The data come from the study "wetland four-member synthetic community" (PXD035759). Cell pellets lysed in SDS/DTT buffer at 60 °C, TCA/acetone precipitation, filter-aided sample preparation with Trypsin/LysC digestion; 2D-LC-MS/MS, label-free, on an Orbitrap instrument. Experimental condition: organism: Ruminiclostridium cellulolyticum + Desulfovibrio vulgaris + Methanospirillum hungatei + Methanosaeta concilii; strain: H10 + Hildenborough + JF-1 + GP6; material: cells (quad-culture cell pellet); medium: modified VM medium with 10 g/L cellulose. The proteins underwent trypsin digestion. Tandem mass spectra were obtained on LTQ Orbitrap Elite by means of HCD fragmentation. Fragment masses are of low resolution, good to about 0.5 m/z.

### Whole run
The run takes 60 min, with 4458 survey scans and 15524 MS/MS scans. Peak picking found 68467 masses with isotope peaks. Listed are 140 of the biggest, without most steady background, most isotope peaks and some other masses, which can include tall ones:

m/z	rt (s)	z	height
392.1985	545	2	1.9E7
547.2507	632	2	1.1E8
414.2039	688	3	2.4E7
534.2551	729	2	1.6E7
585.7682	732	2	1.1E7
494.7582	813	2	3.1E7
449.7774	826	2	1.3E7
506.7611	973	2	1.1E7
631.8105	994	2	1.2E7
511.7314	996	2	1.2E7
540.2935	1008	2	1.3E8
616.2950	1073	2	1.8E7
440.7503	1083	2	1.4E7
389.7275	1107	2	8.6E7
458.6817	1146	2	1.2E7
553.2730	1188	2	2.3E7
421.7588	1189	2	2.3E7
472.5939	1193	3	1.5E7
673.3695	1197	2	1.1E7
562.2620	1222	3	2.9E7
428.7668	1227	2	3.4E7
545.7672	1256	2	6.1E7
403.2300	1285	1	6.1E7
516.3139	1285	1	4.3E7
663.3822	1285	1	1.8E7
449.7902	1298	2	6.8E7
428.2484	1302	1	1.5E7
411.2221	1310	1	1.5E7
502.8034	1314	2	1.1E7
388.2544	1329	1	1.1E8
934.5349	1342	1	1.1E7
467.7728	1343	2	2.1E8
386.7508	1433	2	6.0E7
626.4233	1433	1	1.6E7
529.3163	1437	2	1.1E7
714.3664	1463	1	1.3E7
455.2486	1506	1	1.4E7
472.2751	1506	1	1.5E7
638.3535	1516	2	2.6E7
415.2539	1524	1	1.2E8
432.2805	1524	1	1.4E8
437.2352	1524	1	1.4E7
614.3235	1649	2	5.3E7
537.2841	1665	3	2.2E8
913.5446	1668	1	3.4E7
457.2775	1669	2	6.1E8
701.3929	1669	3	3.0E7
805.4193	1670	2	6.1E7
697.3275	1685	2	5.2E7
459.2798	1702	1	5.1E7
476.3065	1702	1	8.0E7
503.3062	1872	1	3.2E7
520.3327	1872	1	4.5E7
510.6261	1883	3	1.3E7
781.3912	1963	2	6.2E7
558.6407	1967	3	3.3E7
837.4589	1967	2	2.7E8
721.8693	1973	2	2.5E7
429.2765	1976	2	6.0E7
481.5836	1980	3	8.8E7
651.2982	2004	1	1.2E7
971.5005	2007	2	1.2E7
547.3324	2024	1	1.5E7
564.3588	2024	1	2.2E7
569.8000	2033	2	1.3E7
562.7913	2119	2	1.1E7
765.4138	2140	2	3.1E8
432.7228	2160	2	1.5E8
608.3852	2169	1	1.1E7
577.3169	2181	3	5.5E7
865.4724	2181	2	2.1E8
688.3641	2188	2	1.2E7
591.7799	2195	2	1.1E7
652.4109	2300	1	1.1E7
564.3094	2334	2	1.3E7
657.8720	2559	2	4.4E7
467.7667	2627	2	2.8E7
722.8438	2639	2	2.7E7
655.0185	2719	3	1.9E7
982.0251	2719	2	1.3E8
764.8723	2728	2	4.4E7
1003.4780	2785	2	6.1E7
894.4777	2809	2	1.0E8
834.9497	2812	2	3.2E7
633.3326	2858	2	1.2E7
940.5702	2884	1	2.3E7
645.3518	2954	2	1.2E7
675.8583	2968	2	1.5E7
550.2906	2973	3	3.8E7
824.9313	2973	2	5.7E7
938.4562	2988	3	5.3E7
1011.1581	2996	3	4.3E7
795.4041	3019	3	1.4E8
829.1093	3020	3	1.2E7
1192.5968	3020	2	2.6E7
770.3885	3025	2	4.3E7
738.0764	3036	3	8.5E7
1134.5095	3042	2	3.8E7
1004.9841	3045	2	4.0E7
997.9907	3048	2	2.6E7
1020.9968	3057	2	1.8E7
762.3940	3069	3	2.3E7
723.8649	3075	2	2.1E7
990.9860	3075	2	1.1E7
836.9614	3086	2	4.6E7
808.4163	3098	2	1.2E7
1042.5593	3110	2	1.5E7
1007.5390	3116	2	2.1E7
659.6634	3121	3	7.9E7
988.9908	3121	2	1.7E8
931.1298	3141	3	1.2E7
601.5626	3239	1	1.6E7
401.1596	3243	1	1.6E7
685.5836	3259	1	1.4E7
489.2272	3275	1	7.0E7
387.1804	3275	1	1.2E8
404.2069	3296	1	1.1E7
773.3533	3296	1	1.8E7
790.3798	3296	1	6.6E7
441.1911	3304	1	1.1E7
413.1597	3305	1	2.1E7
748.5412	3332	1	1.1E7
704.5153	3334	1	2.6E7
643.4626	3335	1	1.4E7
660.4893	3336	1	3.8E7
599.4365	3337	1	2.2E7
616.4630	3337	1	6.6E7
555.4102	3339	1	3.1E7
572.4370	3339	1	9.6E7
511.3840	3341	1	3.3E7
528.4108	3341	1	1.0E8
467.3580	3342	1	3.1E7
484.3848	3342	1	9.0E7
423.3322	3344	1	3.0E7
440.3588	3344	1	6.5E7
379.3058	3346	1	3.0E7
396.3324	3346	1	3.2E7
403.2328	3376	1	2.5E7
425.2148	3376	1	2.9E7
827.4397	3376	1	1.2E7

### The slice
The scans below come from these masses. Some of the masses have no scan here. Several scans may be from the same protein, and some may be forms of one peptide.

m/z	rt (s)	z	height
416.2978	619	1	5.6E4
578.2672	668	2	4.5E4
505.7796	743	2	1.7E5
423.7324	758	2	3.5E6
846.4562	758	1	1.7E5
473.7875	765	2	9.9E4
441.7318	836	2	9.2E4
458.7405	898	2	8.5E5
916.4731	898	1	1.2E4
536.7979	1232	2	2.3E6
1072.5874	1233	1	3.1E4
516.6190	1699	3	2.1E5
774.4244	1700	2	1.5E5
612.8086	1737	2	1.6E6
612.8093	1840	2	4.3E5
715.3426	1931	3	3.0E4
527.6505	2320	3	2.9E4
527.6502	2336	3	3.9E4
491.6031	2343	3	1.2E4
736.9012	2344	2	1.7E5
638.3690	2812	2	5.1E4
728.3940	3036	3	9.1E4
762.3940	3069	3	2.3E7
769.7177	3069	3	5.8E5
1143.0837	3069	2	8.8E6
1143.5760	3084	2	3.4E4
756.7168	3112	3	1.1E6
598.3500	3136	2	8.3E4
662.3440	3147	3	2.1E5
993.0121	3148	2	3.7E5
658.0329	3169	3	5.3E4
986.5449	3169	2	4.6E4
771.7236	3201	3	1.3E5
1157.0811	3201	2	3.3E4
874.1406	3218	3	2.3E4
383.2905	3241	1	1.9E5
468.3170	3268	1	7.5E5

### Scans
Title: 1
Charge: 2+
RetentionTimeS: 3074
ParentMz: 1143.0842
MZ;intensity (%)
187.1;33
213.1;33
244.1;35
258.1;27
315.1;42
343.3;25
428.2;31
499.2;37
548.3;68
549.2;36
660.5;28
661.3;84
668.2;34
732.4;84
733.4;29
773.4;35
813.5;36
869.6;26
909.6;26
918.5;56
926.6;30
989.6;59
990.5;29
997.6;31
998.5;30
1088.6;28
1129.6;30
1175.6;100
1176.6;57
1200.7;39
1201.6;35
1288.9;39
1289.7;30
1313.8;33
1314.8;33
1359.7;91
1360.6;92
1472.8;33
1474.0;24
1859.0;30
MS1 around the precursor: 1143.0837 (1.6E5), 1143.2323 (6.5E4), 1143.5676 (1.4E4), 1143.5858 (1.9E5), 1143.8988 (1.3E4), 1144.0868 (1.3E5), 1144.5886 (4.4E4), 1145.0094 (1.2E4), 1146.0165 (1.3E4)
Fragment ions: 187.1 -> y_2-NH3, 428.2 -> b_4, 499.2 -> b_5, 548.3 -> y_5, 661.3 -> y_6, 732.4 -> y_7, 733.4 -> y_7+i, 813.5 -> b_8, 909.6 -> b_9-NH3, 918.5 -> y_9, 926.6 -> b_9, 989.6 -> y_10, 990.5 -> y_10+i, 997.6 -> b_10, 1088.6 -> y_11, 1175.6 -> y_12, 1176.6 -> y_12+i, 1288.9 -> y_13, 1289.7 -> y_13+i, 1359.7 -> y_14, 1360.6 -> y_14+i, 1472.8 -> y_15
Proposed sequence: LANEAGEQIALSVASVALNDDGK - secure
Source protein: SLH domain-containing protein (Ccel_3398, B8I1Q1)

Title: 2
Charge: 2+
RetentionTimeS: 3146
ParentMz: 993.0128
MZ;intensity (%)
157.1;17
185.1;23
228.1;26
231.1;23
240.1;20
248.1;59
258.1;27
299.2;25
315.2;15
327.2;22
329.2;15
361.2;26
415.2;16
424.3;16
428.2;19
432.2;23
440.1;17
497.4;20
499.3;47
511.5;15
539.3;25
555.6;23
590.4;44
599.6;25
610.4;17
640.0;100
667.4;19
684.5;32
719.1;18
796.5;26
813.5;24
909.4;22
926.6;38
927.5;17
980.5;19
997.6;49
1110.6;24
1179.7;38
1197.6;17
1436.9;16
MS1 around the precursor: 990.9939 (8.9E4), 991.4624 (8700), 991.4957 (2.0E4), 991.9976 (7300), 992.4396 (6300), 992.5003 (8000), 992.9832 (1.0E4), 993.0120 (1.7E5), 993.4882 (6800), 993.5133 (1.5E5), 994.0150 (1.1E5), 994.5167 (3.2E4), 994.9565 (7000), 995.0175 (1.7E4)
Compared with scan 1, this peptide measures about 300.14 Da lighter. Recurring here: that scan's b_4, b_5, b_8, b_9 and b_10. Moved by the same mass: scan 1's y_5 to 248.1 (y_2 here), y_6 to 361.2 (y_3 here), y_7 to 432.2 (y_4 here).
Fragment ions: 157.1 -> a_2, 185.1 -> b_2, 231.1 -> y_2-NH3, 248.1 -> y_2, 299.2 -> b_3, 361.2 -> y_3, 415.2 -> y_4-NH3, 428.2 -> b_4, 432.2 -> y_4, 499.3 -> b_5, 539.3 -> b_6-NH3, 667.4 -> b_7-H2O, 796.5 -> b_8-NH3, 813.5 -> b_8, 909.4 -> b_9-NH3, 926.6 -> b_9, 927.5 -> b_9+i, 980.5 -> b_10-NH3, 997.6 -> b_10, 1110.6 -> b_11, 1179.7 -> b_12-H2O, 1197.6 -> b_12, 1436.9 -> b_15-H2O
Proposed sequence: LANEAGEQIALSVASVALND - secure
Source protein: SLH domain-containing protein (Ccel_3398, B8I1Q1)

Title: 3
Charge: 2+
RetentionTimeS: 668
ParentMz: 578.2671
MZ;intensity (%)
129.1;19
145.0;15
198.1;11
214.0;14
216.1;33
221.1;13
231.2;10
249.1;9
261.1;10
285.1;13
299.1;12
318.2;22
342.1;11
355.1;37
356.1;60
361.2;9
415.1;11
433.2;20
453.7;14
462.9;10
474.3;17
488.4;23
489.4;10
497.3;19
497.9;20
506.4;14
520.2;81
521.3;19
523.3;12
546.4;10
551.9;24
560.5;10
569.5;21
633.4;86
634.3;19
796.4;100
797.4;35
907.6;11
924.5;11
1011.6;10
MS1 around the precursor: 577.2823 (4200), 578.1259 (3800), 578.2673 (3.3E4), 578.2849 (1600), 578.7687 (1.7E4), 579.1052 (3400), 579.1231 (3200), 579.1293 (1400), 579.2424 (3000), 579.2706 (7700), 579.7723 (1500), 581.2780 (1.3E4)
Fragment ions: 129.1 -> y_1-H2O, 145.0 -> b_2, 214.0 -> b_3-H2O, 261.1 -> y_2, 318.2 -> y_3, 342.1 -> b_4-H2O, 415.1 -> y_4-H2O, 433.2 -> y_4, 462.9 -> y_8^2, 506.4 -> y_9^2, 520.2 -> y_5, 521.3 -> y_5+i, 523.3 -> b_5, 569.5 -> prec-H2O^2, 633.4 -> y_6, 634.3 -> y_6+i, 796.4 -> y_7, 797.4 -> y_7+i, 924.5 -> y_8, 1011.6 -> y_9
Proposed sequence: GSSQYISDGNK - secure
Source protein: Polysaccharide deacetylase (Ccel_1341, B8I197)

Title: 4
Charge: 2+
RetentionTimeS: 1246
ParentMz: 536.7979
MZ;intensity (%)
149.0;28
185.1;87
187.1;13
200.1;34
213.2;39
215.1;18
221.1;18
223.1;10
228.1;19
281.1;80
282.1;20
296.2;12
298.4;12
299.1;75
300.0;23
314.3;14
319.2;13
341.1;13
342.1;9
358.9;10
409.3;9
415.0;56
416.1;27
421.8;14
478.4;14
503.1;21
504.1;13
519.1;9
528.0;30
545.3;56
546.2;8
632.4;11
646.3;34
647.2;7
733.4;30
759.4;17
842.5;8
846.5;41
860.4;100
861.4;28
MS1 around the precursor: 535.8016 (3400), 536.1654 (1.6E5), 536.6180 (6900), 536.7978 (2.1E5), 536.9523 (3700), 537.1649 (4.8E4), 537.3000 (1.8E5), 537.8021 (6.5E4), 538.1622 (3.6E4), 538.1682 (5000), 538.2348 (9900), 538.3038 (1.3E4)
Fragment ions: 185.1 -> a_2, 187.1 -> y_2-NH3, 213.2 -> b_2, 296.2 -> b_3-H2O, 314.3 -> b_3, 319.2 -> y_3, 409.3 -> b_4-H2O, 528.0 -> prec-H2O^2, 545.3 -> y_5, 546.2 -> y_5+i, 646.3 -> y_6, 647.2 -> y_6+i, 759.4 -> y_7, 842.5 -> y_8-H2O, 860.4 -> y_8, 861.4 -> y_8+i
Proposed sequence: VITLTPEDGK - secure
Source protein: SLH domain-containing protein (Ccel_3398, B8I1Q1)

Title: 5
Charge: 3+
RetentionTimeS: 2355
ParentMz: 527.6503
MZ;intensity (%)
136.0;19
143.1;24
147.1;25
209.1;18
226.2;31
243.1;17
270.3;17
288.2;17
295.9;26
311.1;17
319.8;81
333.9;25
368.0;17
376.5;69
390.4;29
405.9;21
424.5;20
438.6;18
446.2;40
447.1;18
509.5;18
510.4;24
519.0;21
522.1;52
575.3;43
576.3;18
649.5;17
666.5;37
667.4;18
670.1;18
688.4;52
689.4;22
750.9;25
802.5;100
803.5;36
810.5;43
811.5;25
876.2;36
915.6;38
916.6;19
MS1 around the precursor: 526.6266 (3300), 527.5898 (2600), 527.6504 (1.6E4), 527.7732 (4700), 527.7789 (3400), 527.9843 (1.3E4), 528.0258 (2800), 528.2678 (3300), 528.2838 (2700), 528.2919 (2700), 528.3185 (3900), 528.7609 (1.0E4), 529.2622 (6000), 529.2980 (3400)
Fragment ions: 147.1 -> y_1, 226.2 -> b_2-NH3, 243.1 -> b_2, 288.2 -> y_5^2, 333.9 -> b_6^2, 390.4 -> b_7^2, 446.2 -> y_4, 575.3 -> y_5, 576.3 -> y_5+i, 666.5 -> b_6, 667.4 -> b_6+i, 670.1 -> y_12^2, 688.4 -> y_6, 689.4 -> y_6+i, 802.5 -> y_7, 803.5 -> y_7+i, 915.6 -> y_8, 916.6 -> y_8+i
Proposed sequence: NKKPVVINLEGIEK - secure
Source protein: Cell division protein SepF (sepF, B8I754)

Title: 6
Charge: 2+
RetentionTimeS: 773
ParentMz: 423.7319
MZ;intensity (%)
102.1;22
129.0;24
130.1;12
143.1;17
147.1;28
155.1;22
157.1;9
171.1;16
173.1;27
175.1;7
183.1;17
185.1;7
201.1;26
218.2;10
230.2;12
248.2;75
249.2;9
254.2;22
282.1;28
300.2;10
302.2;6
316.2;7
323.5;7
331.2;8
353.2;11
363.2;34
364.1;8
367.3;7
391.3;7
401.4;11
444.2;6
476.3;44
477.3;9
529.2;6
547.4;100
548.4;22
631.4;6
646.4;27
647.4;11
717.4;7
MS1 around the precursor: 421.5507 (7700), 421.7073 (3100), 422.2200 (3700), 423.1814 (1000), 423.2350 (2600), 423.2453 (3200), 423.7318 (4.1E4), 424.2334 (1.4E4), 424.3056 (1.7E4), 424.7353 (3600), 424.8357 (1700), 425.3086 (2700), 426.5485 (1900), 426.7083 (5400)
Fragment ions: 102.1 -> a_1, 129.0 -> y_1-H2O, 147.1 -> y_1, 173.1 -> a_2, 183.1 -> b_2-H2O, 201.1 -> b_2, 230.2 -> y_2-H2O, 248.2 -> y_2, 282.1 -> b_3-H2O, 300.2 -> b_3, 353.2 -> b_4-H2O, 363.2 -> y_3, 364.1 -> y_3+i, 476.3 -> y_4, 477.3 -> y_4+i, 529.2 -> y_5-H2O, 547.4 -> y_5, 548.4 -> y_5+i, 646.4 -> y_6, 647.4 -> y_6+i, 717.4 -> y_7
Proposed sequence: EAVALDTK - secure
Source protein: SLH domain-containing protein (Ccel_3398, B8I1Q1)

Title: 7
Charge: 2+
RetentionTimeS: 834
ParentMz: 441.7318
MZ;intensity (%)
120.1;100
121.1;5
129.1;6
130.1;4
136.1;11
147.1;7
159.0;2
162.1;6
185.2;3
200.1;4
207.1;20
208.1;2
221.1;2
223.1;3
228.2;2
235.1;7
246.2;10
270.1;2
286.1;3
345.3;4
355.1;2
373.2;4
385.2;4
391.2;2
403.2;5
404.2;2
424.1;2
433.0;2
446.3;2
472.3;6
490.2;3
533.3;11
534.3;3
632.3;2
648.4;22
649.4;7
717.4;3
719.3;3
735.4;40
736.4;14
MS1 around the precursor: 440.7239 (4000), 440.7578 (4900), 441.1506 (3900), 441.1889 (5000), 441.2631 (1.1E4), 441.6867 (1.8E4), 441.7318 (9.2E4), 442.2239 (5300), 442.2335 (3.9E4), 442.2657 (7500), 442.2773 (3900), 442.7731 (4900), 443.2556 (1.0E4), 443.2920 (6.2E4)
Fragment ions: 129.1 -> y_1-H2O, 147.1 -> y_1, 207.1 -> a_2, 228.2 -> y_2-H2O, 235.1 -> b_2, 246.2 -> y_2, 345.3 -> y_3, 446.3 -> y_4, 533.3 -> y_5, 534.3 -> y_5+i, 648.4 -> y_6, 649.4 -> y_6+i, 717.4 -> y_7-H2O, 735.4 -> y_7, 736.4 -> b_7
Proposed sequence: FSDSTVVK - secure
Source protein: SLH domain-containing protein (Ccel_3398, B8I1Q1)

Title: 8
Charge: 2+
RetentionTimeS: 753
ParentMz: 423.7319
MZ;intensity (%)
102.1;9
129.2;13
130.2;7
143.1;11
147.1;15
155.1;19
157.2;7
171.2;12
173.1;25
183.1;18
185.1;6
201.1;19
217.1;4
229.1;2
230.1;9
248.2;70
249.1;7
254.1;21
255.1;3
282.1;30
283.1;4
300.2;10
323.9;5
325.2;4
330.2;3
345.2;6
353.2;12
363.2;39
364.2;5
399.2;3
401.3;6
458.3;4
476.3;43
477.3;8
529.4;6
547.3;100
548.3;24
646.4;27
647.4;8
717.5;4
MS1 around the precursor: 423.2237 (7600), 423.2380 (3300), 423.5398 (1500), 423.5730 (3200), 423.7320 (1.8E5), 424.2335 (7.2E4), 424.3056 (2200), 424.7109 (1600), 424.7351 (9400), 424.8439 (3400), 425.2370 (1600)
The same precursor as scan 6 and at about the same time. Shared peaks include scan 6's b_3, y_1, y_2, y_3, y_4, y_5, y_6 and y_7.
Fragment ions: 102.1 -> a_1, 129.2 -> y_1-H2O, 147.1 -> y_1, 173.1 -> a_2, 183.1 -> b_2-H2O, 201.1 -> b_2, 230.1 -> y_2-H2O, 248.2 -> y_2, 282.1 -> b_3-H2O, 300.2 -> b_3, 323.9 -> y_6^2, 345.2 -> y_3-H2O, 353.2 -> b_4-H2O, 363.2 -> y_3, 364.2 -> y_3+i, 458.3 -> y_4-H2O, 476.3 -> y_4, 477.3 -> y_4+i, 529.4 -> y_5-H2O, 547.3 -> y_5, 548.3 -> y_5+i, 646.4 -> y_6, 647.4 -> y_6+i, 717.5 -> y_7
Proposed sequence: EAVALDTK - secure
Source protein: SLH domain-containing protein (Ccel_3398, B8I1Q1)

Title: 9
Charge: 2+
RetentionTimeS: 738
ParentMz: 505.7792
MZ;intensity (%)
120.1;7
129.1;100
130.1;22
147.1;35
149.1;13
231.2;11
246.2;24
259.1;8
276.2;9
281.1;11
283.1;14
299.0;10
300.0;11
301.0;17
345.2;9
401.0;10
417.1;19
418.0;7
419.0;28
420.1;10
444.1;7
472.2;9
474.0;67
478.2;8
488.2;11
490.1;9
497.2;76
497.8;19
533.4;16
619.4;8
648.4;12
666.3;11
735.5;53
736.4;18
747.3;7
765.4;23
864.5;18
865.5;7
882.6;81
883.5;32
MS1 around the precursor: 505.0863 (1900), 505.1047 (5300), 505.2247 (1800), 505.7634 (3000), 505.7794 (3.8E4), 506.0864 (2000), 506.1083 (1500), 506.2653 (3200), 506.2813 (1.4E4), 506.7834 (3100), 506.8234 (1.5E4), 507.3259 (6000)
Against scan 7, this peptide measures about 128.09 Da heavier. The peaks in common include scan 7's y_1, y_2, y_5, y_6 and y_7. Shifted by that mass: that scan's b_7 to 864.5 (b_8 here).
Fragment ions: 120.1 -> imm(F), 129.1 -> y_1-H2O, 147.1 -> y_1, 246.2 -> y_2, 259.1 -> b_2-NH3, 276.2 -> b_2, 345.2 -> b_3-H2O or y_3, 478.2 -> b_4, 497.2 -> prec-H2O^2, 533.4 -> y_5, 648.4 -> y_6, 666.3 -> b_6, 735.5 -> y_7, 736.4 -> y_7+i, 747.3 -> b_7-H2O, 765.4 -> b_7, 864.5 -> b_8, 882.6 -> y_8, 883.5 -> y_8+i
Proposed sequence: KFSDSTVVK - secure
Source protein: SLH domain-containing protein (Ccel_3398, B8I1Q1)

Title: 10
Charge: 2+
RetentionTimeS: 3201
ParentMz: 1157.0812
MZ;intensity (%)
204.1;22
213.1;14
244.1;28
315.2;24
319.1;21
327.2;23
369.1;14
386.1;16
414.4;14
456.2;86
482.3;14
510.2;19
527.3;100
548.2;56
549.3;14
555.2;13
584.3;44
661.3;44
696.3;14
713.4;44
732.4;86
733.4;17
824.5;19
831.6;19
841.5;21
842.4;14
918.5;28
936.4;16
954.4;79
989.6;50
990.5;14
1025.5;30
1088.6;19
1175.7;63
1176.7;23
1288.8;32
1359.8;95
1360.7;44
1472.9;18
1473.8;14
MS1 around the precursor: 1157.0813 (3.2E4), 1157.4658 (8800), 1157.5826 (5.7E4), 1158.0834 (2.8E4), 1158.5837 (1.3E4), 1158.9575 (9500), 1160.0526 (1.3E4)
Against scan 1, this peptide measures about 27.99 Da heavier. Recurring here: scan 1's y_7, y_9, y_10, y_11, y_12, y_13, y_14 and y_15. Shifted by that mass: that scan's b_4 to 456.2, b_5 to 527.3, b_8 to 841.5, b_9 to 954.4, b_10 to 1025.5.
Fragment ions: 204.1 -> y_2, 213.1 -> b_2, 319.1 -> y_3, 327.2 -> b_3, 456.2 -> b_4, 510.2 -> b_5-NH3, 527.3 -> b_5, 548.2 -> y_5, 549.3 -> y_5+i, 584.3 -> b_6, 661.3 -> y_6, 696.3 -> b_7-NH3, 713.4 -> b_7, 732.4 -> y_7, 733.4 -> y_7+i, 824.5 -> b_8-NH3, 831.6 -> y_8, 841.5 -> b_8, 842.4 -> b_8+i, 918.5 -> y_9, 936.4 -> b_9-H2O, 954.4 -> b_9, 989.6 -> y_10, 990.5 -> y_10+i, 1025.5 -> b_10, 1088.6 -> y_11, 1175.7 -> y_12, 1176.7 -> y_12+i, 1288.8 -> y_13, 1359.8 -> y_14, 1360.7 -> y_14+i, 1472.9 -> y_15, 1473.8 -> y_15+i
Proposed sequence: [+27.9949]-LANEAGEQIALSVASVALNDDGK - probable
Source protein: SLH domain-containing protein (Ccel_3398, B8I1Q1)

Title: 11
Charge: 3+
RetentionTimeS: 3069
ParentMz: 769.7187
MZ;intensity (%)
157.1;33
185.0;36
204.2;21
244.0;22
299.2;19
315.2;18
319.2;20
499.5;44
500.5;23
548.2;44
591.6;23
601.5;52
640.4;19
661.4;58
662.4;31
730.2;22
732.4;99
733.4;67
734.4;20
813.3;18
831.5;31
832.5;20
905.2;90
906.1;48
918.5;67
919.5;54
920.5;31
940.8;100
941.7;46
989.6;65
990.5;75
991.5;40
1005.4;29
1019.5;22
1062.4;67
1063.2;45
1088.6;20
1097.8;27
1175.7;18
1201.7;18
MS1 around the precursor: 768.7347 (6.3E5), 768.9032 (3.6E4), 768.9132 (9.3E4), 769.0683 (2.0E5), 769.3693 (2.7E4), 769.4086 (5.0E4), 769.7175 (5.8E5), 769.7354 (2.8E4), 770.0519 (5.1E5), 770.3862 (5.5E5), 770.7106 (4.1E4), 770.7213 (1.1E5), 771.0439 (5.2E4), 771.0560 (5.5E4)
Compared with scan 1, the neutral mass is about 21.98 Da heavier. The peaks in common include that scan's y_5, y_6, y_7, y_9, y_10, y_11 and y_12. Moved by the same mass: scan 1's b_10 to 1019.5.
Fragment ions: 157.1 -> a_2, 185.0 -> b_2, 204.2 -> y_2, 299.2 -> b_3, 319.2 -> y_3, 548.2 -> y_5, 601.5 -> b_12-H2O^2, 661.4 -> y_6, 662.4 -> y_6+i, 730.2 -> b_15-H2O^2, 732.4 -> y_7, 831.5 -> y_8, 832.5 -> y_8+i, 905.2 -> y_18^2, 918.5 -> y_9, 940.8 -> y_19^2, 989.6 -> y_10, 1005.4 -> y_20^2, 1019.5 -> b_10, 1062.4 -> y_21^2, 1088.6 -> y_11, 1097.8 -> y_22^2, 1175.7 -> y_12, 1201.7 -> b_12-H2O
Proposed sequence: LANEAGEQIALSVASVALNDDGK + a sodium ion in place of a proton (+21.982 Da) (site open) - probable
Source protein: SLH domain-containing protein (Ccel_3398, B8I1Q1)

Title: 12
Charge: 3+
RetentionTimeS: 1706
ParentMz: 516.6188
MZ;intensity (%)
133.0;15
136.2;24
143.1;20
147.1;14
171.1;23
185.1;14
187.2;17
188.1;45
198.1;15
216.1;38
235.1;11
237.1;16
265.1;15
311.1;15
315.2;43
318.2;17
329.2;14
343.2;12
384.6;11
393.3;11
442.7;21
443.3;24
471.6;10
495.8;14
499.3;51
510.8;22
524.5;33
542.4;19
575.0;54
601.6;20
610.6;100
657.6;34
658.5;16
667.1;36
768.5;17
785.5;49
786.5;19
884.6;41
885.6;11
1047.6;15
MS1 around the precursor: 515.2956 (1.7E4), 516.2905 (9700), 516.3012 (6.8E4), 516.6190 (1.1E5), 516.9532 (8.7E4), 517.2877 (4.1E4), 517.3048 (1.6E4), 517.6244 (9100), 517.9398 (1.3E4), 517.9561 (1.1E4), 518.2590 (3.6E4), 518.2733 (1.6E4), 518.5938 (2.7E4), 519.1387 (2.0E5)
Fragment ions: 136.2 -> imm(Y), 147.1 -> y_1, 188.1 -> a_2, 198.1 -> b_2-H2O, 216.1 -> b_2, 311.1 -> b_3-H2O, 315.2 -> y_3, 329.2 -> b_3, 393.3 -> y_7^2, 442.7 -> y_8^2, 443.3 -> y_4, 510.8 -> prec-H2O^3, 524.5 -> y_9^2, 542.4 -> y_5, 575.0 -> y_10^2, 601.6 -> y_11-H2O^2, 610.6 -> y_11^2, 657.6 -> y_6, 658.5 -> y_6+i, 667.1 -> y_12^2, 785.5 -> y_7, 786.5 -> y_7+i, 884.6 -> y_8, 885.6 -> y_8+i, 1047.6 -> y_9
Proposed sequence: NTLATYVQDVKPAK - secure
Source protein: SLH domain-containing protein (Ccel_3398, B8I1Q1)

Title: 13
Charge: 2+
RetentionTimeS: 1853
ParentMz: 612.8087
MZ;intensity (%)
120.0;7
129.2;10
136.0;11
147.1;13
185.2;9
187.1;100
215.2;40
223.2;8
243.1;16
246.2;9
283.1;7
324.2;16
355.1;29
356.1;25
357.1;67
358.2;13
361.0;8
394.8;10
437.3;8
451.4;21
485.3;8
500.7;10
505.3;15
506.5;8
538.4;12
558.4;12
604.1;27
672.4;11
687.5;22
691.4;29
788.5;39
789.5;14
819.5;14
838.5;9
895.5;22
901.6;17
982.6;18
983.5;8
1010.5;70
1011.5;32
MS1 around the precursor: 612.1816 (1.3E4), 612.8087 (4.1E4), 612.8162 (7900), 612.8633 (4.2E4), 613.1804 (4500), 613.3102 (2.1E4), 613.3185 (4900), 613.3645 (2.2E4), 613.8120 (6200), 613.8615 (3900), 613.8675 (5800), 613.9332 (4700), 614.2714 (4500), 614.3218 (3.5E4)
Fragment ions: 120.0 -> imm(F), 129.2 -> y_1-H2O, 147.1 -> y_1, 187.1 -> a_2, 215.2 -> b_2, 246.2 -> y_2, 505.3 -> y_5, 604.1 -> prec-H2O^2, 691.4 -> y_7, 838.5 -> y_8, 895.5 -> y_9, 1010.5 -> y_10, 1011.5 -> y_10+i
Proposed sequence: TLN[+0.9840]GFSVSGDVK - secure
Source protein: SLH domain-containing protein (Ccel_3398, B8I1Q1)

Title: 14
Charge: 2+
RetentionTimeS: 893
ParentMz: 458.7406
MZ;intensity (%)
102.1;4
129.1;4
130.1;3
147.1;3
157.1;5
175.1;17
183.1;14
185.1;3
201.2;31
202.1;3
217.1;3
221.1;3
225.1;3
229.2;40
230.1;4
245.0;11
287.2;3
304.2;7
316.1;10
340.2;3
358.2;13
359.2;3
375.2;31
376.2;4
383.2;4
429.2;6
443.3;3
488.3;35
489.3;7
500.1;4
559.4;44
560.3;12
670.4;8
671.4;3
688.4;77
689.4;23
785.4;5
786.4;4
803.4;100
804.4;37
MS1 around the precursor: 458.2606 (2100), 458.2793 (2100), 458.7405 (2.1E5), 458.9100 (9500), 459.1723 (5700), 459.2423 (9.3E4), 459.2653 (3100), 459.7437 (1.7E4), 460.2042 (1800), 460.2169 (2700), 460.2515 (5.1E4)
Fragment ions: 157.1 -> y_1-H2O, 175.1 -> y_1, 201.2 -> a_2, 229.2 -> b_2, 245.0 -> y_4^2, 287.2 -> y_2-NH3, 304.2 -> y_2, 340.2 -> b_3-H2O, 358.2 -> b_3, 359.2 -> b_3+i, 375.2 -> y_3, 376.2 -> y_3+i, 429.2 -> b_4, 488.3 -> y_4, 489.3 -> y_4+i, 559.4 -> y_5, 560.3 -> y_5+i, 670.4 -> y_6-H2O, 688.4 -> y_6, 689.4 -> y_6+i, 785.4 -> y_7-H2O, 803.4 -> y_7, 804.4 -> y_7+i
Proposed sequence: IDEALAER - secure
Source protein: Terminase small subunit (Ccel_3051, B8I911)

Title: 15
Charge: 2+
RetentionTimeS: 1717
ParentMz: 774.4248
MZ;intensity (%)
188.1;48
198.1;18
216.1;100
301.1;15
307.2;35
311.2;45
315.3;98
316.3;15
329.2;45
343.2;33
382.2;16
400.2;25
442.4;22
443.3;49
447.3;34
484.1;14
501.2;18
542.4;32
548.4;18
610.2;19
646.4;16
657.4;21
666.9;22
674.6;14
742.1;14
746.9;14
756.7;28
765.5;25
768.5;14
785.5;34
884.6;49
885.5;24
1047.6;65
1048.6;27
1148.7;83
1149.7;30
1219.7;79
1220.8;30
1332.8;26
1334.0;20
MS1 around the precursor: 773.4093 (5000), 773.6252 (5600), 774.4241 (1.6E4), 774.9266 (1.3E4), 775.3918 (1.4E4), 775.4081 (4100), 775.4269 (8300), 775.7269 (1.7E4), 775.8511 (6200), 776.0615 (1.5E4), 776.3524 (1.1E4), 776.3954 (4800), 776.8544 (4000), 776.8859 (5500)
Same neutral mass as scan 12, at another charge and at about the same time. Recurring here: scan 12's y_3, y_4, y_5, y_6, y_7, y_8, y_9 and y_12^2.
Fragment ions: 188.1 -> a_2, 198.1 -> b_2-H2O, 216.1 -> b_2, 301.1 -> a_3, 311.2 -> b_3-H2O, 315.3 -> y_3, 329.2 -> b_3, 382.2 -> b_4-H2O, 400.2 -> b_4, 443.3 -> y_4, 501.2 -> b_5, 542.4 -> y_5, 646.4 -> b_6-H2O, 657.4 -> y_6, 666.9 -> y_12^2, 765.5 -> prec-H2O^2, 768.5 -> y_7-NH3, 785.5 -> y_7, 884.6 -> y_8, 885.5 -> y_8+i, 1047.6 -> y_9, 1048.6 -> y_9+i, 1148.7 -> y_10, 1149.7 -> y_10+i, 1219.7 -> y_11, 1220.8 -> y_11+i, 1332.8 -> y_12
Proposed sequence: NTLATYVQDVKPAK - secure
Source protein: SLH domain-containing protein (Ccel_3398, B8I1Q1)

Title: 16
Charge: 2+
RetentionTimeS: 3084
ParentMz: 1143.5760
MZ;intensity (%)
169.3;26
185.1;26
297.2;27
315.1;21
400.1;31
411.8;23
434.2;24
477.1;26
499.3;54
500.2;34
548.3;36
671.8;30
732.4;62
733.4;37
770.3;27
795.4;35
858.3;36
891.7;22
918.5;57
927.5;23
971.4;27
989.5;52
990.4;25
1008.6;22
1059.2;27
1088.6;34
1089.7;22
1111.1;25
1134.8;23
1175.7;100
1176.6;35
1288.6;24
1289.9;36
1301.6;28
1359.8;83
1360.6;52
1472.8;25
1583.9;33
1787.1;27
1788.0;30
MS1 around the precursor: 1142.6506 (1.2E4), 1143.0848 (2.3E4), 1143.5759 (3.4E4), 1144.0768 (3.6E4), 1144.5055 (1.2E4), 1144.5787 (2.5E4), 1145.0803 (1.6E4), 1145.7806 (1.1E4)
Relative to scan 1, this peptide measures about 0.98 Da heavier. Recurring here: that scan's y_7, y_9, y_10, y_11, y_12, y_13, y_14 and y_15.
Fragment ions: 185.1 -> b_2, 434.2 -> y_4, 548.3 -> y_5, 732.4 -> y_7, 733.4 -> y_7+i, 918.5 -> y_9, 927.5 -> b_9, 989.5 -> y_10, 990.4 -> y_10+i, 1088.6 -> y_11, 1089.7 -> y_11+i, 1134.8 -> prec-H2O^2, 1175.7 -> y_12, 1176.6 -> y_12+i, 1288.6 -> y_13, 1359.8 -> y_14, 1360.6 -> y_14+i, 1472.8 -> y_15, 1787.1 -> y_18, 1788.0 -> y_18+i
Proposed sequence: LAN[+0.9840]EAGEQIALSVASVALNDDGK - favoured or LANEAGEQ[+0.9840]IALSVASVALNDDGK - outside chance
Source protein: SLH domain-containing protein (Ccel_3398, B8I1Q1)

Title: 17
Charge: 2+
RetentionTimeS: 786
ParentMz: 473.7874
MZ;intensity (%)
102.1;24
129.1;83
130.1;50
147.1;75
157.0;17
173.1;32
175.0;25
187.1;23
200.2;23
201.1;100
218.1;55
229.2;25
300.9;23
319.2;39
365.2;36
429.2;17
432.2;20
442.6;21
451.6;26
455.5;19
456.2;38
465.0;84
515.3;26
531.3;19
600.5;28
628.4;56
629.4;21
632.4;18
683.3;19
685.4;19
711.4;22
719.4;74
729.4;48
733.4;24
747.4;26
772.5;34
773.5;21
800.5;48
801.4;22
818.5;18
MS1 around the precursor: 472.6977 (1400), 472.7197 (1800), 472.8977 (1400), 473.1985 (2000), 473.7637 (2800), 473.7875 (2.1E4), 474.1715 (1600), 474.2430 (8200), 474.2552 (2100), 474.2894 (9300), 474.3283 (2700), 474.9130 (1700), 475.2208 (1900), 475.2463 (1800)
Fragment ions: 129.1 -> y_1-H2O, 147.1 -> y_1, 200.2 -> y_2-H2O, 201.1 -> y_2-NH3, 218.1 -> y_2, 319.2 -> y_3, 365.2 -> b_7^2, 432.2 -> y_4, 465.0 -> prec-H2O^2, 515.3 -> b_5, 628.4 -> b_6, 629.4 -> b_6+i, 711.4 -> b_7-H2O, 729.4 -> b_7, 733.4 -> y_7, 800.5 -> b_8, 801.4 -> b_8+i
Proposed sequence: GRLSTITAK - secure
Source protein: SLH domain-containing protein (Ccel_3398, B8I1Q1)

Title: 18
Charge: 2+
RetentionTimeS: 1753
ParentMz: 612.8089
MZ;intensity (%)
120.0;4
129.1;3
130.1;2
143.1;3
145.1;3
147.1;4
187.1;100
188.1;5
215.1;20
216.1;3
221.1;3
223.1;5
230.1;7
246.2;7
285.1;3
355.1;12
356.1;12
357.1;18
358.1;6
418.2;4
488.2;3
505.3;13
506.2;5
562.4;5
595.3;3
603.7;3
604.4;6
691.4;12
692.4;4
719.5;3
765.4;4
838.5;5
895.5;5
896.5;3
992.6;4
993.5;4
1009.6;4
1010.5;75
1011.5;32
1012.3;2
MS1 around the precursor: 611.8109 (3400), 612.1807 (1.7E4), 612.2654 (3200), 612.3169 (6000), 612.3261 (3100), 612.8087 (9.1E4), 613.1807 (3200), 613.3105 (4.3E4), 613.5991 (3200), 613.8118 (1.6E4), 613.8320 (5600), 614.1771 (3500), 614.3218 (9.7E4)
The same precursor as scan 13, but 2 min earlier. Recurring here: that scan's b_2, y_1, y_2, y_5, y_7, y_8, y_9 and y_10.
Fragment ions: 120.0 -> imm(F), 129.1 -> y_1-H2O, 147.1 -> y_1, 187.1 -> a_2, 215.1 -> b_2, 246.2 -> y_2, 418.2 -> y_4, 488.2 -> y_5-NH3, 505.3 -> y_5, 506.2 -> y_5+i, 562.4 -> y_11^2, 691.4 -> y_7, 838.5 -> y_8, 895.5 -> y_9, 896.5 -> y_9+i, 992.6 -> y_10-H2O, 1010.5 -> y_10, 1011.5 -> y_10+i
Proposed sequence: TLN[+0.9840]GFSVSGDVK - secure
Source protein: SLH domain-containing protein (Ccel_3398, B8I1Q1)

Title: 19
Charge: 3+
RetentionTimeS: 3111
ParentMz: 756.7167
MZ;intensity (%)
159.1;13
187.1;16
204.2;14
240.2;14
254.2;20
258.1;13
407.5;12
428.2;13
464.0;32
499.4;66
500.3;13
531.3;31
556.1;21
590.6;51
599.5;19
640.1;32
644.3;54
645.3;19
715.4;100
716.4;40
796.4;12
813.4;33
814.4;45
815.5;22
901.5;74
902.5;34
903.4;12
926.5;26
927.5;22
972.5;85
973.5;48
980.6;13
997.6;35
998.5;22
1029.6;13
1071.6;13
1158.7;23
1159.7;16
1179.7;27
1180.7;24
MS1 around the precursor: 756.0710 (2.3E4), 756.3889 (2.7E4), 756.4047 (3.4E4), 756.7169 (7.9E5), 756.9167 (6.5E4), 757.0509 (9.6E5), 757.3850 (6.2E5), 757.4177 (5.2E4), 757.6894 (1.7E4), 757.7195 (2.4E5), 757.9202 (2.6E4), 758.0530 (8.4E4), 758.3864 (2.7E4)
Relative to scan 1, the neutral mass is about 17.03 Da lighter. The peaks in common include scan 1's b_4, b_5, b_8, b_9 and b_10. Moved by the same mass: scan 1's y_5 to 531.3, y_6 to 644.3, y_7 to 715.4, y_9 to 901.5, y_10 to 972.5.
Fragment ions: 187.1 -> y_2-NH3, 204.2 -> y_2, 428.2 -> b_4, 464.0 -> b_9^2, 499.4 -> b_5, 500.3 -> b_5+i, 531.3 -> y_5, 556.1 -> b_11^2, 590.6 -> b_12-H2O^2, 599.5 -> b_12^2, 640.1 -> b_13-H2O^2, 644.3 -> y_6, 645.3 -> y_6+i, 715.4 -> y_7, 716.4 -> y_7+i, 796.4 -> b_8-NH3 or y_8-H2O, 813.4 -> b_8, 814.4 -> y_8, 815.5 -> y_8+i, 901.5 -> y_9, 902.5 -> y_9+i, 926.5 -> b_9, 972.5 -> y_10, 973.5 -> y_10+i, 997.6 -> b_10, 998.5 -> b_10+i, 1071.6 -> y_11, 1158.7 -> y_12, 1159.7 -> y_12+i, 1179.7 -> b_12-H2O, 1180.7 -> b_12-H2O+i
Proposed sequence: LANEAGEQIALSVASVALN[-17.0265]DDGK - favoured
Source protein: SLH domain-containing protein (Ccel_3398, B8I1Q1), if the peptide is right

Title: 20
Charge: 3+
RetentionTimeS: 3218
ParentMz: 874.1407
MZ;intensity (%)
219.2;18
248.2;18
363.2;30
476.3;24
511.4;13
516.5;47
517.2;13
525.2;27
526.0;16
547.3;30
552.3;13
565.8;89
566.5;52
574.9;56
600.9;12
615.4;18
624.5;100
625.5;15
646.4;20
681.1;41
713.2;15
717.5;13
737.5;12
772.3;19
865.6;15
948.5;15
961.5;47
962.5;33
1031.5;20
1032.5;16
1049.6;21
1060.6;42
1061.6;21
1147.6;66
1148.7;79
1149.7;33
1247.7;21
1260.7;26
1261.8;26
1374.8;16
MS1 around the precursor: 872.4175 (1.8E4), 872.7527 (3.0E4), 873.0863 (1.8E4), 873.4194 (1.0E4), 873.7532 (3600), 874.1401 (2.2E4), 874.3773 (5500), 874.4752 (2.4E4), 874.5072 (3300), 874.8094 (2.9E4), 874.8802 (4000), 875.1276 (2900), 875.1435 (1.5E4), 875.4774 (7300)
Compared with scan 6, this peptide measures about 1773.95 Da heavier. Recurring here: that scan's y_2, y_3, y_4, y_5, y_6 and y_7.
Fragment ions: 248.2 -> y_2, 363.2 -> y_3, 476.3 -> y_4, 525.2 -> b_10^2, 547.3 -> y_5, 574.9 -> b_11^2, 615.4 -> b_12-H2O^2, 624.5 -> b_12^2, 646.4 -> y_6, 681.1 -> b_13^2, 717.5 -> y_7, 948.5 -> b_9, 961.5 -> y_9, 962.5 -> y_9+i, 1031.5 -> b_10-H2O, 1032.5 -> b_10-H2O+i, 1049.6 -> b_10, 1060.6 -> y_10, 1061.6 -> y_10+i, 1147.6 -> y_11, 1148.7 -> b_11, 1149.7 -> b_11+i, 1247.7 -> b_12, 1260.7 -> y_12
Proposed sequence: ATYANKEAVTVVLLSVDEAVALDTK - secure
Source protein: SLH domain-containing protein (Ccel_3398, B8I1Q1)

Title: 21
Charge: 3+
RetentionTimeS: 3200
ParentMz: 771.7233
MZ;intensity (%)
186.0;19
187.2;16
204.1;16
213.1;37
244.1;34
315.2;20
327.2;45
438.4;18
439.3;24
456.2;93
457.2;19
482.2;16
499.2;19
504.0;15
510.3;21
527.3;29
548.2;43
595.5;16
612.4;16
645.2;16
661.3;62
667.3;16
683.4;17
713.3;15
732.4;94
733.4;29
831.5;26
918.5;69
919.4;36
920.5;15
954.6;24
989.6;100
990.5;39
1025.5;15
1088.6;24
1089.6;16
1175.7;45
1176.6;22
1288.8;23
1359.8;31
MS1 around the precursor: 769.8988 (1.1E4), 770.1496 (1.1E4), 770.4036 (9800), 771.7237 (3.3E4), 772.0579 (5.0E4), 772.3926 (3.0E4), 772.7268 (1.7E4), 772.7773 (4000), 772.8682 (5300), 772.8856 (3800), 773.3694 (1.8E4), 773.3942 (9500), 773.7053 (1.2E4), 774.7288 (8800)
Same neutral mass as scan 10, at another charge and at about the same time. The peaks in common include that scan's y_7, y_8, y_9, y_10, y_11, y_12, y_13 and y_14.
Fragment ions: 204.1 -> y_2, 213.1 -> b_2, 327.2 -> b_3, 439.3 -> b_4-NH3, 456.2 -> b_4, 457.2 -> b_4+i, 499.2 -> a_5, 510.3 -> b_5-NH3, 527.3 -> b_5, 548.2 -> y_5, 645.2 -> y_13^2, 661.3 -> y_6, 713.3 -> b_7, 732.4 -> y_7, 733.4 -> y_7+i, 831.5 -> y_8, 918.5 -> y_9, 919.4 -> y_9+i, 954.6 -> b_9, 989.6 -> y_10, 990.5 -> y_10+i, 1025.5 -> b_10, 1088.6 -> y_11, 1089.6 -> y_11+i, 1175.7 -> y_12, 1176.6 -> y_12+i, 1288.8 -> y_13, 1359.8 -> y_14
Proposed sequence: [+27.9949]-LANEAGEQIALSVASVALNDDGK - favoured
Source protein: SLH domain-containing protein (Ccel_3398, B8I1Q1), if the peptide is right

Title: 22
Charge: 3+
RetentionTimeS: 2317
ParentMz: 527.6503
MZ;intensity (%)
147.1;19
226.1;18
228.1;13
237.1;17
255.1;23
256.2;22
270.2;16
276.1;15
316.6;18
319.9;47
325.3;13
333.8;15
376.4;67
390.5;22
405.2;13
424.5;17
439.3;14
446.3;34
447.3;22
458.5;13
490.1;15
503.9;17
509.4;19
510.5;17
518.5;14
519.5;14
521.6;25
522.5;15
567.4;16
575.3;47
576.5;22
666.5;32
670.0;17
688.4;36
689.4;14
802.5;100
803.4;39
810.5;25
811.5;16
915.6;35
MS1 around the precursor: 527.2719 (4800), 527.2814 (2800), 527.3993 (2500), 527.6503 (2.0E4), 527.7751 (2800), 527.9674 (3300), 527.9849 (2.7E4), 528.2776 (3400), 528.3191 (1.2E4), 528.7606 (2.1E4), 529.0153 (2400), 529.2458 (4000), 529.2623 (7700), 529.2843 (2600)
The same precursor as scan 5. Shared peaks include that scan's b_7^2, y_1, y_4, y_5, y_6, y_7, y_8 and y_12^2.
Fragment ions: 147.1 -> y_1, 226.1 -> b_2-NH3, 276.1 -> y_2, 333.8 -> b_6^2, 390.5 -> b_7^2, 446.3 -> y_4, 458.5 -> y_8^2, 503.9 -> b_9^2, 567.4 -> b_5, 575.3 -> y_5, 576.5 -> y_5+i, 666.5 -> b_6, 670.0 -> y_12^2, 688.4 -> y_6, 689.4 -> y_6+i, 802.5 -> y_7, 803.4 -> y_7+i, 915.6 -> y_8
Proposed sequence: NKKPVVINLEGIEK - secure
Source protein: Cell division protein SepF (sepF, B8I754)

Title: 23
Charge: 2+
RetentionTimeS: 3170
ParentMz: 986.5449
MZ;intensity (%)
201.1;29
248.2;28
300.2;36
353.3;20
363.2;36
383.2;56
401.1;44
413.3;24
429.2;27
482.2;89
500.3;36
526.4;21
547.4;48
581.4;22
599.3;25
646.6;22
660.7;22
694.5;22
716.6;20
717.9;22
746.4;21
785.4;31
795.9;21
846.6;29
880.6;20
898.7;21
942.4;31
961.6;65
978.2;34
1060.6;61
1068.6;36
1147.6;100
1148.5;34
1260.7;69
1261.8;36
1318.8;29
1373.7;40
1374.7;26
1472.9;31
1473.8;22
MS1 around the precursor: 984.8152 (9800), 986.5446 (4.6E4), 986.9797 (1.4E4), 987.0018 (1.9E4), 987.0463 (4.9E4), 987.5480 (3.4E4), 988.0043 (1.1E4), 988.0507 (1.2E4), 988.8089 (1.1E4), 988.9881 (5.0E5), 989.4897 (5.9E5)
Compared with scan 20, this peptide measures about 648.33 Da lighter. Shared peaks include scan 20's y_2, y_3, y_5, y_6, y_9, y_10, y_11 and y_12. Shifted by that mass: that scan's b_9 to 300.2 (b_3 here), b_10 to 401.1 (b_4 here), b_11 to 500.3 (b_5 here), b_12 to 599.3 (b_6 here).
Fragment ions: 201.1 -> b_2, 248.2 -> y_2, 300.2 -> b_3, 363.2 -> y_3, 383.2 -> b_4-H2O, 401.1 -> b_4, 482.2 -> b_5-H2O, 500.3 -> b_5, 547.4 -> y_5, 581.4 -> b_6-H2O, 599.3 -> b_6, 646.6 -> y_6, 694.5 -> b_7-H2O, 846.6 -> y_8, 961.6 -> y_9, 1060.6 -> y_10, 1147.6 -> y_11, 1148.5 -> y_11+i, 1260.7 -> y_12, 1261.8 -> y_12+i, 1373.7 -> y_13, 1374.7 -> y_13+i, 1472.9 -> y_14, 1473.8 -> y_14+i
Proposed sequence: EAVTVVLLSVDEAVALDTK - secure
Source protein: SLH domain-containing protein (Ccel_3398, B8I1Q1)

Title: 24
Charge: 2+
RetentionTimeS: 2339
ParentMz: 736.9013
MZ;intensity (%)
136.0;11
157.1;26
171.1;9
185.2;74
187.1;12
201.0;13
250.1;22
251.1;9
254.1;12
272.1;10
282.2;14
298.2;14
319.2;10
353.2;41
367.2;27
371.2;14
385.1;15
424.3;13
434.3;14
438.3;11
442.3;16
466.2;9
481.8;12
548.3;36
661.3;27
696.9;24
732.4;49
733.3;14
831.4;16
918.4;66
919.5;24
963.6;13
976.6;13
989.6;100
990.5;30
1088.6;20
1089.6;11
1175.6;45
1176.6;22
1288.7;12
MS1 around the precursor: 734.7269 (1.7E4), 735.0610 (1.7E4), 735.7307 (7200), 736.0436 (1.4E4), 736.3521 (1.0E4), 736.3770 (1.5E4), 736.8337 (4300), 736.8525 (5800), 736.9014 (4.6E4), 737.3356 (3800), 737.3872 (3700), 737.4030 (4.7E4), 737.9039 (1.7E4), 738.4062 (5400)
Compared with scan 1, the neutral mass is about 812.37 Da lighter. Recurring here: scan 1's y_5, y_6, y_7, y_9, y_10, y_11, y_12 and y_13. Moved by the same mass: scan 1's b_10 to 185.2 (b_2 here).
Fragment ions: 157.1 -> a_2, 185.2 -> b_2, 187.1 -> y_2-NH3, 298.2 -> b_3, 319.2 -> y_3, 367.2 -> b_4-H2O, 385.1 -> b_4, 434.3 -> y_4, 466.2 -> b_5-H2O, 548.3 -> y_5, 661.3 -> y_6, 732.4 -> y_7, 733.3 -> y_7+i, 831.4 -> y_8, 918.4 -> y_9, 919.5 -> y_9+i, 989.6 -> y_10, 990.5 -> y_10+i, 1088.6 -> y_11, 1089.6 -> y_11+i, 1175.6 -> y_12, 1176.6 -> y_12+i, 1288.7 -> y_13
Proposed sequence: IALSVASVALNDDGK - secure
Source protein: SLH domain-containing protein (Ccel_3398, B8I1Q1)

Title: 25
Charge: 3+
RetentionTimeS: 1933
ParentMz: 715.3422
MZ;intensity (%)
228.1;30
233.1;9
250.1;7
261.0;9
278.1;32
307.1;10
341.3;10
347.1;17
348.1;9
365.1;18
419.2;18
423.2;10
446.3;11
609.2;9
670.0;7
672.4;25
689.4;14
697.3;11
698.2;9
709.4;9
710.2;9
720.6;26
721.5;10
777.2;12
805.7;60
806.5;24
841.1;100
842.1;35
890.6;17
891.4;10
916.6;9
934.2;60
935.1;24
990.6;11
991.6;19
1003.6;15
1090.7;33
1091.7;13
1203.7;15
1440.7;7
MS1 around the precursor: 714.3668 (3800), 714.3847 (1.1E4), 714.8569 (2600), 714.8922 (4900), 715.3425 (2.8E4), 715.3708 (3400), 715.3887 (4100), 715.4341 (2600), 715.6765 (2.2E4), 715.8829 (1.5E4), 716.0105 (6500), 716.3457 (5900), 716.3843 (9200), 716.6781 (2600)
Fragment ions: 250.1 -> a_2, 261.0 -> b_2-NH3, 278.1 -> b_2, 347.1 -> b_3-H2O, 365.1 -> b_3, 423.2 -> y_3, 446.3 -> b_4-H2O, 609.2 -> y_5, 670.0 -> y_12^2, 709.4 -> prec-H2O^3, 720.6 -> y_13^2, 777.2 -> y_14^2, 805.7 -> y_15^2, 841.1 -> y_16^2, 890.6 -> y_17^2, 934.2 -> y_18^2, 990.6 -> b_19-H2O^2 or y_9-NH3
Proposed sequence: YNSVAGITDESGNKVADFEK - secure
Source protein: SLH domain-containing protein (Ccel_3398, B8I1Q1)

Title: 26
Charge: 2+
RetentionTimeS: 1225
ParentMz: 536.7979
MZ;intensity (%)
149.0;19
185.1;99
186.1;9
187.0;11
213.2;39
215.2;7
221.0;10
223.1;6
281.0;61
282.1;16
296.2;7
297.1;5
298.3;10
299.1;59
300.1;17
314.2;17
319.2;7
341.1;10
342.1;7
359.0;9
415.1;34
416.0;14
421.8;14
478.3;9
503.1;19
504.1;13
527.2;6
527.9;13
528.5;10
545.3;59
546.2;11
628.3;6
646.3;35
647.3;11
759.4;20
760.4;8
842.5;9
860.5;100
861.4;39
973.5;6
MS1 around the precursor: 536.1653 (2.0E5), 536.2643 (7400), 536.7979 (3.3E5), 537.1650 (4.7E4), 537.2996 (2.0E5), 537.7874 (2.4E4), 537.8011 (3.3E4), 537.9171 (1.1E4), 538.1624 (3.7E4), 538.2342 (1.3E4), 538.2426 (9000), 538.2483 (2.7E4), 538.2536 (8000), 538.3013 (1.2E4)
The same precursor as scan 4 and at about the same time. The peaks in common include that scan's b_2, b_3, y_3, y_5, y_6, y_7 and y_8.
Fragment ions: 185.1 -> a_2, 187.0 -> y_2-NH3, 213.2 -> b_2, 296.2 -> b_3-H2O, 314.2 -> b_3, 319.2 -> y_3, 421.8 -> y_8-H2O^2, 478.3 -> y_9-H2O^2, 527.2 -> y_5-H2O, 527.9 -> prec-H2O^2, 545.3 -> y_5, 546.2 -> y_5+i, 628.3 -> y_6-H2O, 646.3 -> y_6, 647.3 -> y_6+i, 759.4 -> y_7, 760.4 -> y_7+i, 842.5 -> y_8-H2O, 860.5 -> y_8, 861.4 -> y_8+i, 973.5 -> y_9
Proposed sequence: VITLTPEDGK - secure
Source protein: SLH domain-containing protein (Ccel_3398, B8I1Q1)

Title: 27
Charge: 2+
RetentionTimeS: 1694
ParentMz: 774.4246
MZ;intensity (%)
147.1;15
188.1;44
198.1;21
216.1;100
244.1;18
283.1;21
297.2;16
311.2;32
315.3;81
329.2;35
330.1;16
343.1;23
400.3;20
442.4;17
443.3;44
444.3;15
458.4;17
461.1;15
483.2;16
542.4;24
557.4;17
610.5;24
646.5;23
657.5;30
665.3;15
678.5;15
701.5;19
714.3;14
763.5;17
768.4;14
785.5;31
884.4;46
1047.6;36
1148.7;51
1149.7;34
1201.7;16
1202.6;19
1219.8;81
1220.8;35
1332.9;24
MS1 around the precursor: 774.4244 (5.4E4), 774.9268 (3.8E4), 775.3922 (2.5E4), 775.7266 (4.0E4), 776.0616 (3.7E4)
The same neutral mass as scan 12, in a different charge state and at about the same time. Recurring here: scan 12's y_3, y_4, y_5, y_6, y_7, y_8, y_9 and y_11^2.
Fragment ions: 147.1 -> y_1, 188.1 -> a_2, 198.1 -> b_2-H2O, 216.1 -> b_2, 297.2 -> y_3-H2O, 311.2 -> b_3-H2O, 315.3 -> y_3, 329.2 -> b_3, 400.3 -> b_4, 443.3 -> y_4, 444.3 -> y_4+i, 483.2 -> b_5-H2O, 542.4 -> y_5, 610.5 -> y_11^2, 646.5 -> b_6-H2O, 657.5 -> y_6, 701.5 -> b_13^2, 763.5 -> b_7, 785.5 -> y_7, 884.4 -> y_8, 1047.6 -> y_9, 1148.7 -> y_10, 1149.7 -> y_10+i, 1201.7 -> y_11-H2O, 1202.6 -> y_11-NH3, 1219.8 -> y_11, 1220.8 -> y_11+i, 1332.9 -> y_12
Proposed sequence: NTLATYVQDVKPAK - secure
Source protein: SLH domain-containing protein (Ccel_3398, B8I1Q1)

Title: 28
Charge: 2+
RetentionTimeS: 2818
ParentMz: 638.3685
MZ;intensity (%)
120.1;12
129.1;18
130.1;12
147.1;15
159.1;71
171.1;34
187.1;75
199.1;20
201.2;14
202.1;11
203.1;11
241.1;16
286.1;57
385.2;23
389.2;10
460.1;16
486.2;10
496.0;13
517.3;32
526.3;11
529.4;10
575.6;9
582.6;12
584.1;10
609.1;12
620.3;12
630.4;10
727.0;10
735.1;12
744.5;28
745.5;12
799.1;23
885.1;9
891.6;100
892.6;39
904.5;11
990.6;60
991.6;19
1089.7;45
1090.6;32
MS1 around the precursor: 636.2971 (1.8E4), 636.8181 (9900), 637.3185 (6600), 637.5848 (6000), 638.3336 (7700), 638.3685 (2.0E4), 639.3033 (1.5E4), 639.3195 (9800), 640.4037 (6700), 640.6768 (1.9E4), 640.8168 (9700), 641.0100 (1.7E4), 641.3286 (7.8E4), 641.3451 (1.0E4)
Fragment ions: 120.1 -> imm(F), 129.1 -> y_1-H2O, 147.1 -> y_1, 159.1 -> a_2, 187.1 -> b_2, 286.1 -> b_3, 385.2 -> b_4, 389.2 -> y_3, 496.0 -> y_9^2, 517.3 -> y_5, 630.4 -> y_6, 744.5 -> y_7, 745.5 -> y_7+i, 891.6 -> y_8, 892.6 -> y_8+i, 990.6 -> y_9, 991.6 -> y_9+i, 1089.7 -> y_10, 1090.6 -> y_10+i
Proposed sequence: SVVVFNLGAELK - secure
Source protein: SLH domain-containing protein (Ccel_3398, B8I1Q1)

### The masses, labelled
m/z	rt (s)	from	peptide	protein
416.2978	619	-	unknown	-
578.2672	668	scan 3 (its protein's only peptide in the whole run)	GSSQYISDGNK	Polysaccharide deacetylase (B8I197) (rests on one peptide)
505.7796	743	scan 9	KFSDSTVVK	SLH domain-containing protein (B8I1Q1)
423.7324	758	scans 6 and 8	EAVALDTK	SLH domain-containing protein (B8I1Q1)
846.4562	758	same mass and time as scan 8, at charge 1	EAVALDTK	SLH domain-containing protein (B8I1Q1)
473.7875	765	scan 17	GRLSTITAK	SLH domain-containing protein (B8I1Q1)
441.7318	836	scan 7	FSDSTVVK	SLH domain-containing protein (B8I1Q1)
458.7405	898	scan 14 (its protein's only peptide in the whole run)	IDEALAER	Terminase small subunit (B8I911) (rests on one peptide)
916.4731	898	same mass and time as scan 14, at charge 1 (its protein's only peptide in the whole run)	IDEALAER	Terminase small subunit (B8I911) (rests on one peptide)
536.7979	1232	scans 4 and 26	VITLTPEDGK	SLH domain-containing protein (B8I1Q1)
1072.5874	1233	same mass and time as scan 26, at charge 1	VITLTPEDGK	SLH domain-containing protein (B8I1Q1)
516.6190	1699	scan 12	NTLATYVQDVKPAK	SLH domain-containing protein (B8I1Q1)
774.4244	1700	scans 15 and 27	NTLATYVQDVKPAK	SLH domain-containing protein (B8I1Q1)
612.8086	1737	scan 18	TLN[+0.9840]GFSVSGDVK	SLH domain-containing protein (B8I1Q1)
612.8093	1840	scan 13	TLN[+0.9840]GFSVSGDVK	SLH domain-containing protein (B8I1Q1)
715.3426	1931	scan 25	YNSVAGITDESGNKVADFEK	SLH domain-containing protein (B8I1Q1)
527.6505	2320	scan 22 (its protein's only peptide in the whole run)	NKKPVVINLEGIEK	sepF (rests on one peptide)
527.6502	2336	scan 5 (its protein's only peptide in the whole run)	NKKPVVINLEGIEK	sepF (rests on one peptide)
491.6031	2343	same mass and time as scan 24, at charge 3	IALSVASVALNDDGK	SLH domain-containing protein (B8I1Q1)
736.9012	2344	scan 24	IALSVASVALNDDGK	SLH domain-containing protein (B8I1Q1)
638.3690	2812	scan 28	SVVVFNLGAELK	SLH domain-containing protein (B8I1Q1)
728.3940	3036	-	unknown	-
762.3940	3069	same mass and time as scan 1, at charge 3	LANEAGEQIALSVASVALNDDGK	SLH domain-containing protein (B8I1Q1)
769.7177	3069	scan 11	LANEAGEQIALSVASVALNDDGK with a sodium ion in place of a proton (+21.982 Da) (unlocalised)	SLH domain-containing protein (B8I1Q1)
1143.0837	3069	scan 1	LANEAGEQIALSVASVALNDDGK	SLH domain-containing protein (B8I1Q1)
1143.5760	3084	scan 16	LAN[+0.9840]EAGEQIALSVASVALNDDGK (site uncertain)	SLH domain-containing protein (B8I1Q1)
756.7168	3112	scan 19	LANEAGEQIALSVASVALN[-17.0265]DDGK (uncertain)	SLH domain-containing protein (B8I1Q1), if the peptide is right
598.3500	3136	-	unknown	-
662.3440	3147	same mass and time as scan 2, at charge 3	LANEAGEQIALSVASVALND	SLH domain-containing protein (B8I1Q1)
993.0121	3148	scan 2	LANEAGEQIALSVASVALND	SLH domain-containing protein (B8I1Q1)
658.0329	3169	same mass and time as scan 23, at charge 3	EAVTVVLLSVDEAVALDTK	SLH domain-containing protein (B8I1Q1)
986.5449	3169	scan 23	EAVTVVLLSVDEAVALDTK	SLH domain-containing protein (B8I1Q1)
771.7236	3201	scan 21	[+27.9949]-LANEAGEQIALSVASVALNDDGK (uncertain)	SLH domain-containing protein (B8I1Q1), if the peptide is right
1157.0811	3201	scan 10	[+27.9949]-LANEAGEQIALSVASVALNDDGK	SLH domain-containing protein (B8I1Q1)
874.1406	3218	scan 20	ATYANKEAVTVVLLSVDEAVALDTK	SLH domain-containing protein (B8I1Q1)
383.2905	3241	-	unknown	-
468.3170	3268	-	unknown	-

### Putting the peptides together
- Scans 1, 2, 4, 6, 7, 8, 9, 10, 11, 12, 13, 15, 16, 17, 18, 20, 23, 24, 25, 26, 27 and 28: 14 peptides of SLH domain-containing protein (Ccel_3398, B8I1Q1). These scans cover residues 753-766, 788-796, 800-834, 837-861, 911-922 and 932-970 of its 974 residues. Scans 19 and 21 may belong here too.